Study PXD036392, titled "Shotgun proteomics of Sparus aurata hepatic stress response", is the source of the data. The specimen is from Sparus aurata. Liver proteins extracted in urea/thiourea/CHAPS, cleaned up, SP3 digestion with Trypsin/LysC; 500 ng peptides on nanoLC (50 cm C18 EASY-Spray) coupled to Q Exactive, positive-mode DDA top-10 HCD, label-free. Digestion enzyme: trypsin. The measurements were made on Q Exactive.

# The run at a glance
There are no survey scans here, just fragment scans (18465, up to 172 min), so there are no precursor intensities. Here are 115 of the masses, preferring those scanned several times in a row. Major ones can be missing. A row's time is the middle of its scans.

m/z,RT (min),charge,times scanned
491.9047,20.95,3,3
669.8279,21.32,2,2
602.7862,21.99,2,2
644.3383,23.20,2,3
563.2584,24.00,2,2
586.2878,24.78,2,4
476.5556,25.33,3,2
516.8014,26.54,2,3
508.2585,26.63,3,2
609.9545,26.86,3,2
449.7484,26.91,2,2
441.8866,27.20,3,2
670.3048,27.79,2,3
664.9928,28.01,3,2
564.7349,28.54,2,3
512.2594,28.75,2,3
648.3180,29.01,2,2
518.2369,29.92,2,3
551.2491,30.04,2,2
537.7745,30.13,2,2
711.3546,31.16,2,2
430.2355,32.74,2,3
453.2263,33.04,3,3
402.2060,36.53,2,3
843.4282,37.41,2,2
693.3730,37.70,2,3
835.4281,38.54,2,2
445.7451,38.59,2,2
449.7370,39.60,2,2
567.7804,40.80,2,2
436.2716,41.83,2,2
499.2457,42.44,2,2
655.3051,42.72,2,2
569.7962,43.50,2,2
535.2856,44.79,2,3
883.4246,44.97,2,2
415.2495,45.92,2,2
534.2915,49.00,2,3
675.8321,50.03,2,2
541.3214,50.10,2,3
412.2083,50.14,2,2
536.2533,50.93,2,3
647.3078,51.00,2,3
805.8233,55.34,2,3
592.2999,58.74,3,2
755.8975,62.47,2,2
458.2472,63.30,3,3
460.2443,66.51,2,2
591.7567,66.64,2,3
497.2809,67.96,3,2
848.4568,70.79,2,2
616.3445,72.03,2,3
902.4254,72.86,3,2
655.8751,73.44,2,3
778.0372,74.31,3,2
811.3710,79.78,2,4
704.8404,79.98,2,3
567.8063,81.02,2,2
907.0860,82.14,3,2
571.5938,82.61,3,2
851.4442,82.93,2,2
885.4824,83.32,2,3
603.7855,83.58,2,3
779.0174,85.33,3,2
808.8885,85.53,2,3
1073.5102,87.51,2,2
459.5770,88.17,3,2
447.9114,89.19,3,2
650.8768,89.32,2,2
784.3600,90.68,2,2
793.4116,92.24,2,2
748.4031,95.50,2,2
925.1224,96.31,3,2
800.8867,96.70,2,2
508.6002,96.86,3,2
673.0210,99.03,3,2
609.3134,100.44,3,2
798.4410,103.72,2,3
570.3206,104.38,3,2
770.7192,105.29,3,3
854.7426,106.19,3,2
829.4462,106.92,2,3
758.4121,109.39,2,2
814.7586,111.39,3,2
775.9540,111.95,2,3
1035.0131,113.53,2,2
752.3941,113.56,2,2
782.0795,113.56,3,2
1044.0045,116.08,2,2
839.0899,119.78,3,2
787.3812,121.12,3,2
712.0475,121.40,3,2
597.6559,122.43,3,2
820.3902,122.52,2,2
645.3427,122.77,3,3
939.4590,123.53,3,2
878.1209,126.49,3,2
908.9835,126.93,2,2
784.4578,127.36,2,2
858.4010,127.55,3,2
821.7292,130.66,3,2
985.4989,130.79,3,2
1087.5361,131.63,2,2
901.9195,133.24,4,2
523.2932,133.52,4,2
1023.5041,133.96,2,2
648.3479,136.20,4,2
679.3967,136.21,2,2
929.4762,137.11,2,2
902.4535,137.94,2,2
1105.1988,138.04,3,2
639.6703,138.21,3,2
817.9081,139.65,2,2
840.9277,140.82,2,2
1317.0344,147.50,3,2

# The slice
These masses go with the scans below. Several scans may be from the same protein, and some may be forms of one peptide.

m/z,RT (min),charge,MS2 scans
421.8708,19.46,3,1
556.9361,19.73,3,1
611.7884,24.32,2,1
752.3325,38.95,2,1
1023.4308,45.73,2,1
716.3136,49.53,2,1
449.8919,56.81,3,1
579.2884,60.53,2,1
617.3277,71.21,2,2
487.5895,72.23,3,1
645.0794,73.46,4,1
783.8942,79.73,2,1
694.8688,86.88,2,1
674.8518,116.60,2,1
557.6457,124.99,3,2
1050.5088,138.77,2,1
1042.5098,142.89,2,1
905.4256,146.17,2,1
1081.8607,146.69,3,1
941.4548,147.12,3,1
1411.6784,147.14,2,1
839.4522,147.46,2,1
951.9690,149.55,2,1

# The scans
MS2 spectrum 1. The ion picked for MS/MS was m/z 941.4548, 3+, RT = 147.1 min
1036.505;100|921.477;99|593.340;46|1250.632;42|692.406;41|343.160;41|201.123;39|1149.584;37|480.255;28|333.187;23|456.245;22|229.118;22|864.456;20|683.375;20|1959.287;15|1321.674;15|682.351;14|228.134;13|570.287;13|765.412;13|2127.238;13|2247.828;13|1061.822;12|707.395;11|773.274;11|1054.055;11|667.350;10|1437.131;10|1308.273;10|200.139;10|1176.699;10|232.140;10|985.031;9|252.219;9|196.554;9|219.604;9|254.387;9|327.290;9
Assigned peaks:
232.140	y2 +GR
333.187	y3 +T
480.255	y4 +F
593.340	y5 +L
692.406	y6 +V
864.456	y8 +GD
921.477	y9 +G
1036.505	y10 +D
1149.584	y11 +L
1250.632	y12 +T
1321.674	y13 +A
229.118	b2 +DL
343.160	b3 +N
456.245	b4 +L
570.287	b5 +N
683.375	b6 +L
765.412	b7-NH3
201.123	a2
200.139	internal LN-CO
228.134	internal LN
Leading candidate: DLNLNLVEMTDENATLDGGDVLFTGR
Confidence: 0.99
Also possible: none
Source protein: Dimethylarginine dimethylaminohydrolase 1 (DDAH1, A0A671Y2H0)

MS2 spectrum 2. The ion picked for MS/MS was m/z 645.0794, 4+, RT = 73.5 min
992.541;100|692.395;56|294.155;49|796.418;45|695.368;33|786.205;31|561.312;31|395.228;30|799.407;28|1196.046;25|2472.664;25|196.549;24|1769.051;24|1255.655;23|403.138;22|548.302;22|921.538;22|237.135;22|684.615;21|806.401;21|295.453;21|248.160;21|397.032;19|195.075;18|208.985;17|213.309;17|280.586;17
Assigned peaks:
248.160	y2 +TK
395.228	y3 +F
692.395	y6 +PTV
921.538	y8 +TK
237.135	b2 +VH
294.155	b3 +G
799.407	b8
561.312	b6-H2O
403.138	internal C(cam)NQ
Leading candidate: VHGVVSYGPAGMC(cam)NQVTKPTVFTK
Confidence: 0.90
Also possible: none
Source protein: Elastase-1-like (LOC115570425, A0A671XNM8)
Looks chimeric with: LANPVTFSNSIK (2+), giving y5 548.302, y6 695.368, y7 796.418, y9 992.541

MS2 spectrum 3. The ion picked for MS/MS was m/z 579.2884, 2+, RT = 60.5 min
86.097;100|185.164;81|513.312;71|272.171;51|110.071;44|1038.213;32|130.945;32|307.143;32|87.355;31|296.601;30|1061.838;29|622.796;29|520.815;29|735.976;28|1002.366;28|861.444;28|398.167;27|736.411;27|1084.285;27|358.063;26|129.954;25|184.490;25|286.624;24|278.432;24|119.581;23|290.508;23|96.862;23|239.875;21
Assigned peaks: no assignments
Leading candidate: no reliable match

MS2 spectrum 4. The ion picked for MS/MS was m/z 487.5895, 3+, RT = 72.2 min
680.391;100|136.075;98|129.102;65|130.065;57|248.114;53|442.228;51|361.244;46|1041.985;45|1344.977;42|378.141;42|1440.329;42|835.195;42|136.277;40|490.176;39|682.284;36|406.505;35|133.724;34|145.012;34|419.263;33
Assigned peaks:
361.244	y3 +TLK
680.391	y6 +GVY
682.284	b5
129.102	y1-H2O
248.114	b2-H2O
378.141	b3-NH3
136.075	Imm-Y
Leading candidate: QHETWVGVYTLK
Confidence: 0.90
Also possible: none
Source protein: Mammalian ependymin-related protein 1 (EPDR1, A0A671X211)

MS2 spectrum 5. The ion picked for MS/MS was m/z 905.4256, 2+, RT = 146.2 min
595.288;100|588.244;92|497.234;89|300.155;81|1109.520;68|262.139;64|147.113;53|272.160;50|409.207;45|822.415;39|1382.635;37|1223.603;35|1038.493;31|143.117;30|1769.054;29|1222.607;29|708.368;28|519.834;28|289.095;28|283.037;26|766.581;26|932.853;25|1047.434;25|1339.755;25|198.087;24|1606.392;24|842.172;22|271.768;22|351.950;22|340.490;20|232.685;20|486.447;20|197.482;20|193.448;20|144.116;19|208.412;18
Assigned peaks:
147.113	y1 +K
262.139	y2 +D
409.207	y3 +F
595.288	y4 +W
708.368	y5 +I
822.415	y6 +N
1038.493	y8 +SE
1109.520	y9 +A
1222.607	y10 +L
1382.635	y11 +C(cam)
300.155	b3 +(ac)-SGL
588.244	b5 +QC(cam)
272.160	a3
289.095	internal QC(cam)
1223.603	y10 13C
Leading candidate: (ac)-SGLQC(cam)LASENIWFDK
Confidence: 0.99
Also possible: none
Source protein: Eukaryotic translation elongation factor 1 delta a (guanine nucleotide exchange protein) (eef1da, A0A671VK19)

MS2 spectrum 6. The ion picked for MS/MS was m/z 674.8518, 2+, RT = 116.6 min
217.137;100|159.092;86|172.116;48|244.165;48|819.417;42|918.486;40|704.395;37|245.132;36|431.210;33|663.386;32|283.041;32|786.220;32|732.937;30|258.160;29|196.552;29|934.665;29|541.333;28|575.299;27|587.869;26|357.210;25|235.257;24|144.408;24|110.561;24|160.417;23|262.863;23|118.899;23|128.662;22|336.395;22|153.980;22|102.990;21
Assigned peaks:
244.165	y2 +PK
541.333	y5 +PSL
704.395	y6 +Y
819.417	y7 +D
918.486	y8 +V
245.132	b2 +MI
431.210	b3 +W
217.137	a2
159.092	Imm-W
Leading candidate: MIWVDYPSLPK
Confidence: 0.99
Also possible: none
Source protein: Pyruvate kinase (PKLR, A0A671X2A5)

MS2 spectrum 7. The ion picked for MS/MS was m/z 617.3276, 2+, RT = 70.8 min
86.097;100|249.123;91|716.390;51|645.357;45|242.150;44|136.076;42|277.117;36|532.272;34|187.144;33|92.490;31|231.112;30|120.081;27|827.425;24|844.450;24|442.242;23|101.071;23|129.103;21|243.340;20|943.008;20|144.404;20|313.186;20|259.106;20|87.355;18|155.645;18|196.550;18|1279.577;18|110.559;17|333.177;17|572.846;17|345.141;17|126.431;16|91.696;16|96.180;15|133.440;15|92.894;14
Assigned peaks:
333.177	y3 +GEK
532.272	y5 +AQ
645.357	y6 +L
716.390	y7 +A
844.450	y8 +Q
277.117	b2 +EF
129.103	y1-H2O
827.425	y8-NH3
259.106	b2-H2O
249.123	a2
242.150	internal IQ
313.186	internal IQA
86.097	Imm-L/I
101.071	Imm-Q
120.081	Imm-F
Leading candidate: EFIQALAQGEK
Confidence: 0.99
Also possible: none
Source protein: Serine hydroxymethyltransferase (SHMT1, A0A671WIA5)

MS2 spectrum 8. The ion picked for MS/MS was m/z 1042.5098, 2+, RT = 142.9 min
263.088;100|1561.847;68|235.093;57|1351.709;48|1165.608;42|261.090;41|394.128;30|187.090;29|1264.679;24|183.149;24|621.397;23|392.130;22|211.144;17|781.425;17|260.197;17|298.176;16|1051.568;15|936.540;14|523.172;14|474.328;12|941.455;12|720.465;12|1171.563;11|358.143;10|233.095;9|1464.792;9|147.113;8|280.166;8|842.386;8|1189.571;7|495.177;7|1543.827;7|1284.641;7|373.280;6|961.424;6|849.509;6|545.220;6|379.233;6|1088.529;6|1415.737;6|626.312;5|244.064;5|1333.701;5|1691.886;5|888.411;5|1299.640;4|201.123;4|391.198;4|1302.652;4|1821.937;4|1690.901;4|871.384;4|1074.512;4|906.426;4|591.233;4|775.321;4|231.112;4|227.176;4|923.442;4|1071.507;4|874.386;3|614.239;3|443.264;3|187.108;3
Assigned peaks:
147.113	y1 +K
260.197	y2 +I
373.280	y3 +I
474.328	y4 +T
621.397	y5 +F
720.465	y6 +V
849.509	y7 +E
936.540	y8 +S
1051.568	y9 +D
1165.608	y10 +N
1264.679	y11 +V
1351.709	y12 +S
1464.792	y13 +L
1561.847	y14 +P
781.425	y14(2+)
1690.901	y15 +E
1821.937	y16 +M
263.088	b2 +MM
394.128	b3 +M
523.172	b4 +E
1333.701	y12-H2O
1543.827	y14-H2O
235.093	a2
495.177	a4
183.149	internal PL-CO
187.108	internal SV
201.123	internal LS
211.144	internal PL
227.176	internal II
233.095	internal ME-CO
261.090	internal ME
280.166	internal PLS-H2O
298.176	internal PLS
358.143	internal MEP
392.130	internal MME
626.312	internal PLSVND
Leading candidate: MMMEPLSVNDSEVFTIIK
Confidence: 0.99
Also possible: none
Source protein: Serine hydroxymethyltransferase (SHMT1, A0A671WIA5)

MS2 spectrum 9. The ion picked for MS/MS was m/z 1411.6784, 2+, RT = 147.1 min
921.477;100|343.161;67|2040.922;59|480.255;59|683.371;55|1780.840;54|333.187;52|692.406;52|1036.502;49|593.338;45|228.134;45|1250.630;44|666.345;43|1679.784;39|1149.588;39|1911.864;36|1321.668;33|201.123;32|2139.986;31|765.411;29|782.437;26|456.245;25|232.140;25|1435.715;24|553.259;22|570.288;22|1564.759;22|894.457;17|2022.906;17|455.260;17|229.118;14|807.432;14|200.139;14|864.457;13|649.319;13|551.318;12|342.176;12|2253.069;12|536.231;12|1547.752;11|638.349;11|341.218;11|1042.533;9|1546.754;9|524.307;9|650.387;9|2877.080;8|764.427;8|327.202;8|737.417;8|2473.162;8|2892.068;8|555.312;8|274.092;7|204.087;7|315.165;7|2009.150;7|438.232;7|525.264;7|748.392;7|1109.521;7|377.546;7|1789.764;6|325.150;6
Same neutral mass as scan 1, in a different charge state and at about the same time. Shared peaks include scan 1's y5, y6, y8, y9, y10, y11, y12 and y13.
Assigned peaks:
232.140	y2 +GR
333.187	y3 +T
480.255	y4 +F
593.338	y5 +L
692.406	y6 +V
807.432	y7 +D
864.457	y8 +G
921.477	y9 +G
1036.502	y10 +D
1149.588	y11 +L
1250.630	y12 +T
1321.668	y13 +A
1435.715	y14 +N
1564.759	y15 +E
1679.784	y16 +D
1780.840	y17 +T
1911.864	y18 +M
2040.922	y19 +E
2139.986	y20 +V
2253.069	y21 +L
229.118	b2 +DL
343.161	b3 +N
456.245	b4 +L
570.288	b5 +N
683.371	b6 +L
782.437	b7 +V
1546.754	y15-H2O
2022.906	y19-H2O
325.150	b3-H2O
438.232	b4-H2O
553.259	b5-NH3
666.345	b6-NH3
764.427	b7-H2O
765.411	b7-NH3
894.457	b8-NH3
201.123	a2
315.165	a3
200.139	internal LN-CO
228.134	internal LN
327.202	internal NLV
341.218	internal LNL
342.176	internal NLN
455.260	internal LNLN
1547.752	y15-H2O 13C
Leading candidate: DLNLNLVEMTDENATLDGGDVLFTGR
Confidence: 0.99
Also possible: none
Source protein: Dimethylarginine dimethylaminohydrolase 1 (DDAH1, A0A671Y2H0)

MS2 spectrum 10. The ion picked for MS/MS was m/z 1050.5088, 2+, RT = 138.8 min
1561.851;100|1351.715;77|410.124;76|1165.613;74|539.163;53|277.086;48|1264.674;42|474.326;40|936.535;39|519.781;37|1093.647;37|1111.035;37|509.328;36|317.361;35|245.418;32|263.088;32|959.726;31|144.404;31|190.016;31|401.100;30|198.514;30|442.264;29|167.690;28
Relative to scan 8, the neutral mass is about 16.00 Da heavier. The peaks in common include scan 8's b2, y4, y8, y10, y11, y12 and y14. Moved by the same mass: that scan's b3 to 410.124, b4 to 539.163.
Assigned peaks:
474.326	y4
936.535	y8
1165.613	y10 +ND
1264.674	y11 +V
1351.715	y12 +S
1561.851	y14 +PL
263.088	b2 +MM
410.124	b3 +M(ox)
539.163	b4 +E
277.086	internal M(ox)E
Leading candidate: MMM(ox)EPLSVNDSEVFTIIK
Confidence: 0.85
Also possible: another sequence or form [0.15]
Source protein: Serine hydroxymethyltransferase (SHMT1, A0A671WIA5)

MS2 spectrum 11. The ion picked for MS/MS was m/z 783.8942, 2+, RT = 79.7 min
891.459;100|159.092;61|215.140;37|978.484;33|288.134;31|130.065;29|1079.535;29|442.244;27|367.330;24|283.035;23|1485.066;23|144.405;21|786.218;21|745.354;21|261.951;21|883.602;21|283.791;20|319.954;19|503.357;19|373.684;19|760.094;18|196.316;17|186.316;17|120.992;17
Assigned peaks:
891.459	y8
978.484	y9 +S
1079.535	y10 +T
215.140	b2 +LT
159.092	Imm-W
Leading candidate: LTWSTSPPSTNTFK
Confidence: 0.90
Also possible: none
Source protein: Ig-like domain-containing protein (A0A671WZM5)

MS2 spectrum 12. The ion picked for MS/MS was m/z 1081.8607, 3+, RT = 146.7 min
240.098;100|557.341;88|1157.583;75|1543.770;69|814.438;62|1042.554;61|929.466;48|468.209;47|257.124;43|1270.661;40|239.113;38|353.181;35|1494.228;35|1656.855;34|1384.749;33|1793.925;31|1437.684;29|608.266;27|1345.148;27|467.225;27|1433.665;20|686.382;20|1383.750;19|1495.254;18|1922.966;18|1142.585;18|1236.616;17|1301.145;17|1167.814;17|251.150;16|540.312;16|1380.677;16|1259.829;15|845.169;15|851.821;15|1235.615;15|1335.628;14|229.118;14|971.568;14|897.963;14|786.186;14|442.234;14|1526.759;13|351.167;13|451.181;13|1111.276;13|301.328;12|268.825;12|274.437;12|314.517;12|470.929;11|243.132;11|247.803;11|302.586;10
Assigned peaks:
557.341	y5
686.382	y6 +E
814.438	y7 +Q
929.466	y8 +D
1042.554	y9 +I
1157.583	y10 +D
1270.661	y11 +L
1383.750	y12 +L
1543.770	y13 +C(cam)
1656.855	y14 +L
1793.925	y15 +H
1922.966	y16 +E
1142.585	y19(2+) +TFL
1235.615	y21(2+) +AD
1301.145	y22(2+) +M
1437.684	y25(2+) +DAS
1494.228	y26(2+) +L
257.124	b2 +QQ
540.312	y5-NH3
1526.759	y13-NH3
239.113	b2-H2O
240.098	b2-NH3
353.181	b3-NH3
467.225	b4-H2O
468.209	b4-NH3
229.118	internal LD
243.132	internal LE
251.150	internal HL
Leading candidate: QQLDASMADTFLEHLC(cam)LLDIDQEPITAR
Confidence: 0.99
Also possible: none
Source protein: Pyruvate kinase (PKLR, A0A671X2A5)

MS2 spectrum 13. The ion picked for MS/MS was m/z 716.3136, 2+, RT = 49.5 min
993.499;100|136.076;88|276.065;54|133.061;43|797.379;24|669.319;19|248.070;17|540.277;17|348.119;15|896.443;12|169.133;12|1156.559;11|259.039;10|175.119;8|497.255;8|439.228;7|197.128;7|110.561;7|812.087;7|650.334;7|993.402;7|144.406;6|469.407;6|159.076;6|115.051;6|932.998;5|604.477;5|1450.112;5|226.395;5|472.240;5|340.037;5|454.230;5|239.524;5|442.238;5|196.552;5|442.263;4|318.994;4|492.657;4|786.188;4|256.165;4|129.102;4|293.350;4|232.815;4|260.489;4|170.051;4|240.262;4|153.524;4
Assigned peaks:
175.119	y1 +R
439.228	y3 +YT
540.277	y4 +T
669.319	y5 +E
797.379	y6 +Q
896.443	y7 +V
993.499	y8 +P
497.255	y8(2+)
1156.559	y9 +Y
276.065	b2 +DC(cam)
993.402	b8
248.070	a2
169.133	internal PV-CO
197.128	internal PV
454.230	internal PVQE
136.076	Imm-Y
Leading candidate: DC(cam)YPVQETYTR
Confidence: 0.99
Also possible: none
Source protein: Mammalian ependymin-related protein 1 (EPDR1, A0A671X211)

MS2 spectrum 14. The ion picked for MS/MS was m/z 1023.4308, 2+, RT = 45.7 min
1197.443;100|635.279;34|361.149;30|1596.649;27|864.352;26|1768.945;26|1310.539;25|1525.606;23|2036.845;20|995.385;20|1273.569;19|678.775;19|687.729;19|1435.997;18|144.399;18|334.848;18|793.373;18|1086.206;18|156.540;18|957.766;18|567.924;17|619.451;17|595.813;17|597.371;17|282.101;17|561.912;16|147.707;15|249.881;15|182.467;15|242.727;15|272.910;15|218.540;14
Assigned peaks:
864.352	y7
995.385	y8 +M
1197.443	y10 +SD
1310.539	y11 +I
1525.606	y13 +NT
1596.649	y14 +A
635.279	b6
361.149	b3-H2O
Leading candidate: YSQAANTISDMNDC(cam)EQAK
Confidence: 0.90
Also possible: none
Source protein: Endoplasmic reticulum oxidoreductase 1 beta (ERO1B, A0A671VA84)

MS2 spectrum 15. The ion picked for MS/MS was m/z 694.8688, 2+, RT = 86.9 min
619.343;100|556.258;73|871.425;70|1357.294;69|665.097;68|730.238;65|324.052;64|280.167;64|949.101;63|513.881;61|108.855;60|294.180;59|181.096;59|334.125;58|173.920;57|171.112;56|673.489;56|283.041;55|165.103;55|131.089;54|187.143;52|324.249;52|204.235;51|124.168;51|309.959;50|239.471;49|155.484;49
Assigned peaks:
294.180	y2 +FK
619.343	y5 +PEV
187.143	a2
Leading candidate: ITPTIEDPEVFK
Confidence: 0.60
Also possible: another sequence or form [0.40]
Source protein: Acyl-CoA synthetase short-chain family member 3, mitochondrial (ACSS3, A0A671XAX6), if the peptide is right

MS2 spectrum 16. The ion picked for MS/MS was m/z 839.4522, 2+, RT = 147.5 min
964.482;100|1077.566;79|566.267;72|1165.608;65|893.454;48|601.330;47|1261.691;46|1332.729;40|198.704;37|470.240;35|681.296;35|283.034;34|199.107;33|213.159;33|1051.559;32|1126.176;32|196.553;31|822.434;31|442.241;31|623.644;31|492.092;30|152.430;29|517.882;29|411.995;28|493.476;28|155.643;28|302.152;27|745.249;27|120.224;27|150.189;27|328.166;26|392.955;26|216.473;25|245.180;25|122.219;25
Assigned peaks:
566.267	y4
681.296	y5 +D
893.454	y7 +VL
964.482	y8 +A
1077.566	y9 +L
1261.691	y11 +AL
1332.729	y12 +A
199.107	b2 +PT
601.330	b6
328.166	b3-H2O
470.240	b5-H2O
213.159	internal VL
Leading candidate: PTFAALLAVLDNYNR
Confidence: 0.99
Also possible: none
Source protein: Uridylate-specific endoribonuclease (ENDOU, A0A671TIF3)

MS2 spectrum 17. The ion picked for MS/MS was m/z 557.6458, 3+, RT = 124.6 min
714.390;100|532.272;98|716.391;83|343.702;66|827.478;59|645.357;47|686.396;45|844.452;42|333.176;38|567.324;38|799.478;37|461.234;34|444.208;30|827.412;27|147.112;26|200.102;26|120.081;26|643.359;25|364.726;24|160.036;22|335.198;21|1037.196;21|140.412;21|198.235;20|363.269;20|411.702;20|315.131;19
Against scan 7, this peptide measures about 437.27 Da heavier. Recurring here: that scan's y3, y5, y6, y7 and y8. Shifted by that mass: that scan's b2 to 714.390 (b6 here).
Assigned peaks:
147.112	y1 +K
333.176	y3 +GE
461.234	y4 +Q
532.272	y5 +A
645.357	y6 +L
716.391	y7 +A
844.452	y8 +Q
567.324	b5
714.390	b6 +F
827.478	b7 +I
444.208	y4-NH3
686.396	a6
799.478	a7
200.102	internal QA
315.131	internal QGE
643.359	internal PLREF
120.081	Imm-F
Leading candidate: APLREFIQALAQGEK
Confidence: 0.99
Also possible: none
Source protein: Serine hydroxymethyltransferase (SHMT1, A0A671WIA5)

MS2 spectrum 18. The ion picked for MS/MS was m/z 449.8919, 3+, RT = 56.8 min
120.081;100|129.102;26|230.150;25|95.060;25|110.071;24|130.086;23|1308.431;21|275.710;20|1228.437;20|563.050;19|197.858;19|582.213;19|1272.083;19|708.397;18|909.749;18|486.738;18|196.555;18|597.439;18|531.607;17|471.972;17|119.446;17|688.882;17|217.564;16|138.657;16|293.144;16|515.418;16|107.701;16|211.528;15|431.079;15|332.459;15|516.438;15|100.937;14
Assigned peaks:
230.150	b2 +KT
293.144	b5(2+) +EEP
129.102	y1-H2O
130.086	y1-NH3
486.738	y8-NH3(2+)
Leading candidate: KTEEPEETEKK
Confidence: 0.30
Also possible: another sequence or form [0.70]
Source protein: Partitioning defective 3 homolog B-like (pard3bb, A0A671VEU7), if the peptide is right

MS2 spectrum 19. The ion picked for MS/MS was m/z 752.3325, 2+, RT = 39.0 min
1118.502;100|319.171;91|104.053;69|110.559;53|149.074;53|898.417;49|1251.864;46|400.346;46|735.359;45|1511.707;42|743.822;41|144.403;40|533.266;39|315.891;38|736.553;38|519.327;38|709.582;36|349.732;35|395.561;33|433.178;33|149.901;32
Assigned peaks:
319.171	y3 +GSR
533.266	y5 +VD
735.359	y7 +TT
898.417	y8 +Y
1118.502	y10 +GY
743.822	precursor-NH3(2+)
Leading candidate: C(cam)PQGYYTTVDGSR
Confidence: 0.90
Also possible: none
Source protein: Fibrillin-1 (FBN1, A0A671W6E2)

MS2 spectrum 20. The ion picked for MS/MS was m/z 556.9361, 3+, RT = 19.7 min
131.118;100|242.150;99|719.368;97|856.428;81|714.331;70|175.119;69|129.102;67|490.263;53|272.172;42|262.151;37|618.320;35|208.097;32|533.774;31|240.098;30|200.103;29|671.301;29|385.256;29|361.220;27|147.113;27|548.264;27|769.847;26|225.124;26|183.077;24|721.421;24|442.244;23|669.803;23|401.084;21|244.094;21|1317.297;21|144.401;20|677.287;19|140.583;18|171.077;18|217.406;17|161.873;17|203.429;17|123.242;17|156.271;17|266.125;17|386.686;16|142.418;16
Assigned peaks:
175.119	y1 +R
262.151	y2 +S
361.220	y3 +V
490.263	y4 +E
618.320	y5 +Q
719.368	y6 +T
856.428	y7 +H
714.331	y12(2+)
242.150	b2 +LQ
548.264	y9-H2O(2+)
669.803	y11-H2O(2+)
769.847	y13-NH3(2+)
225.124	b2-NH3
200.103	internal QA
244.094	internal QD
266.125	internal QH
Leading candidate: LQAQDEQHTQEVSR
Confidence: 0.99
Also possible: none
Source protein: Golgin A3 (GOLGA3, A0A671TGZ9)

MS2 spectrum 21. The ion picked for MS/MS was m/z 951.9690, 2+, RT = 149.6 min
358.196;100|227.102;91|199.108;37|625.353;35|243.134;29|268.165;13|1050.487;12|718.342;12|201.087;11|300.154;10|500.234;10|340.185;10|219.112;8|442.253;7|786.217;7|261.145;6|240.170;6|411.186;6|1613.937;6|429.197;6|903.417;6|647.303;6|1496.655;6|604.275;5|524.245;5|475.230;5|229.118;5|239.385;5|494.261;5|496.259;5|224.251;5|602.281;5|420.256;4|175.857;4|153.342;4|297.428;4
Assigned peaks:
261.145	y2 +EL
358.196	y3 +P
625.353	y6 +PGL
201.087	b2 +AE
300.154	b3 +V
429.197	b4 +E
500.234	b5 +A
647.303	b6 +F
718.342	b7 +A
903.417	b9 +GQ
1050.487	b10 +F
243.134	y2-H2O
340.185	y3-H2O
411.186	b4-H2O
199.108	internal PE-CO
219.112	internal AF
227.102	internal PE
229.118	internal EV
268.165	internal PGL
494.261	internal PGLPE
496.259	internal PMPGL
Leading candidate: AEVEAFAGQFPMPGLPEL
Confidence: 0.99
Also possible: none
Source protein: Serine hydroxymethyltransferase (SHMT1, A0A671WIA5)

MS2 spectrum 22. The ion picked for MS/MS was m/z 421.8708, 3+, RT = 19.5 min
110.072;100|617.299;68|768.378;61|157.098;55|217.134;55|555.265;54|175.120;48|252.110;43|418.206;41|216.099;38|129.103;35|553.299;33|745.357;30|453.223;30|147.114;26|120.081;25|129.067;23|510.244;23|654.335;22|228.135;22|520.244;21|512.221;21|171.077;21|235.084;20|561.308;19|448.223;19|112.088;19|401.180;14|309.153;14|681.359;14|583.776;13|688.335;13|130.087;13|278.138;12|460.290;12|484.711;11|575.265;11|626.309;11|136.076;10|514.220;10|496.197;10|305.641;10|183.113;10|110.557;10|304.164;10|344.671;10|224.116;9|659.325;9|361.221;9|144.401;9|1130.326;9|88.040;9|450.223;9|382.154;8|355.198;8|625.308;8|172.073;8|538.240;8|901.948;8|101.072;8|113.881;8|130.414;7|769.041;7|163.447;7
Assigned peaks:
175.120	y1 +R
304.164	y2 +E
418.206	y3 +N
555.265	y4 +H
278.138	y4(2+)
654.335	y5 +V
768.378	y6 +N
453.223	y7(2+) +H
510.244	y8(2+) +N
583.776	y9(2+) +F
305.641	b5(2+)
401.180	y3-NH3
538.240	y4-NH3
575.265	y9-NH3(2+)
217.134	a2
224.116	internal NH-CO
252.110	internal NH
110.072	Imm-H
112.088	Imm-R-NH3
120.081	Imm-F
Leading candidate: PFNHNVHNER
Confidence: 0.99
Also possible: none
Source protein: Elastase-1-like (LOC115570425, A0A671XNM8)

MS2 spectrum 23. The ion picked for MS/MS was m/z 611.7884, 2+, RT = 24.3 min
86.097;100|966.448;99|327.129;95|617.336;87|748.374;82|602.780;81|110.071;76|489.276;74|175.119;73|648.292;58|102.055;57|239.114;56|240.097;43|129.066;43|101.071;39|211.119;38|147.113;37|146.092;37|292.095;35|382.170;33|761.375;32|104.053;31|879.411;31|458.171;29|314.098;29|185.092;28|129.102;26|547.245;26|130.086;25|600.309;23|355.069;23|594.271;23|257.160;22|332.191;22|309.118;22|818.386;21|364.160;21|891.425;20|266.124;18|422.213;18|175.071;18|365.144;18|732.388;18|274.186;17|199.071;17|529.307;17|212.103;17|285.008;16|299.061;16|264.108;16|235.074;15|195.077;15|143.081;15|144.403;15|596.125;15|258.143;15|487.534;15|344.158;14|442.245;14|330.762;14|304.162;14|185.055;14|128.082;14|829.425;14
Assigned peaks:
175.119	y1 +R
274.186	y2 +V
489.276	y4 +SQ
617.336	y5 +Q
748.374	y6 +M
879.411	y7 +M
966.448	y8 +S
344.158	b3 +QQS
257.160	y2-NH3
600.309	y5-NH3
239.114	b2-H2O
240.097	b2-NH3
327.129	b3-NH3
458.171	b4-NH3
101.071	a1
602.780	precursor-H2O(2+)
104.053	Imm-M
Leading candidate: QQSMMQSQVR
Confidence: 0.99
Also possible: none
Source protein: LIM and SH3 domain protein 1 (LASP1, A0A671W8L0)

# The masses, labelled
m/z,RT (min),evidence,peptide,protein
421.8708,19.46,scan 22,PFNHNVHNER,Elastase-1-like (A0A671XNM8)
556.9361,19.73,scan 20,LQAQDEQHTQEVSR,GOLGA3
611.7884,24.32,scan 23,QQSMMQSQVR,LASP1
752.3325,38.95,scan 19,C(cam)PQGYYTTVDGSR,FBN1
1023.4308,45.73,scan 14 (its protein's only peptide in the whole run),YSQAANTISDMNDC(cam)EQAK,ERO1B (rests on one peptide)
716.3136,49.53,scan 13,DC(cam)YPVQETYTR,EPDR1
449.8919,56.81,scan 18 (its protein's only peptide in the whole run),KTEEPEETEKK (only a guess),"pard3bb, if the peptide is right (rests on one peptide)"
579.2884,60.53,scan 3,unlabelled,-
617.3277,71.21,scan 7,EFIQALAQGEK,SHMT1
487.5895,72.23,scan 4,QHETWVGVYTLK,EPDR1
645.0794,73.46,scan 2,VHGVVSYGPAGMC(cam)NQVTKPTVFTK,Elastase-1-like (A0A671XNM8)
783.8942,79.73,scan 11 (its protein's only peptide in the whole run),LTWSTSPPSTNTFK,Ig-like domain-containing protein (A0A671WZM5) (rests on one peptide)
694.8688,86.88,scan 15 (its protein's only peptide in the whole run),ITPTIEDPEVFK (uncertain),"ACSS3, if the peptide is right (rests on one peptide)"
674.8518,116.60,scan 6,MIWVDYPSLPK,PKLR
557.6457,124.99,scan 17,APLREFIQALAQGEK,SHMT1
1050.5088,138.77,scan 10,MMM(ox)EPLSVNDSEVFTIIK,SHMT1
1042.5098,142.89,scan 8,MMMEPLSVNDSEVFTIIK,SHMT1
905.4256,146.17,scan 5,(ac)-SGLQC(cam)LASENIWFDK,eef1da
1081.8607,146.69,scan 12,QQLDASMADTFLEHLC(cam)LLDIDQEPITAR,PKLR
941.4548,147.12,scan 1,DLNLNLVEMTDENATLDGGDVLFTGR,DDAH1
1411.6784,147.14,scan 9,DLNLNLVEMTDENATLDGGDVLFTGR,DDAH1
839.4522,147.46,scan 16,PTFAALLAVLDNYNR,ENDOU
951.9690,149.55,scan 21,AEVEAFAGQFPMPGLPEL,SHMT1

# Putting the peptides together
- Scans 2 and 22: 2 peptides of Elastase-1-like (LOC115570425, A0A671XNM8). These scans cover residues 30-39 and 244-267 of its 279 residues.
- Scans 4 and 13: 2 peptides of Mammalian ependymin-related protein 1 (EPDR1, A0A671X211). These scans cover residues 148-170 of its 212 residues.
- Scans 6 and 12: 2 peptides of Pyruvate kinase (PKLR, A0A671X2A5). These scans cover residues 63-90 and 203-213 of its 579 residues.
- Scans 7, 8, 10, 17 and 21: 4 peptides of Serine hydroxymethyltransferase (SHMT1, A0A671WIA5). These scans cover residues 23-40, 444-458 and 468-485 of its 485 residues.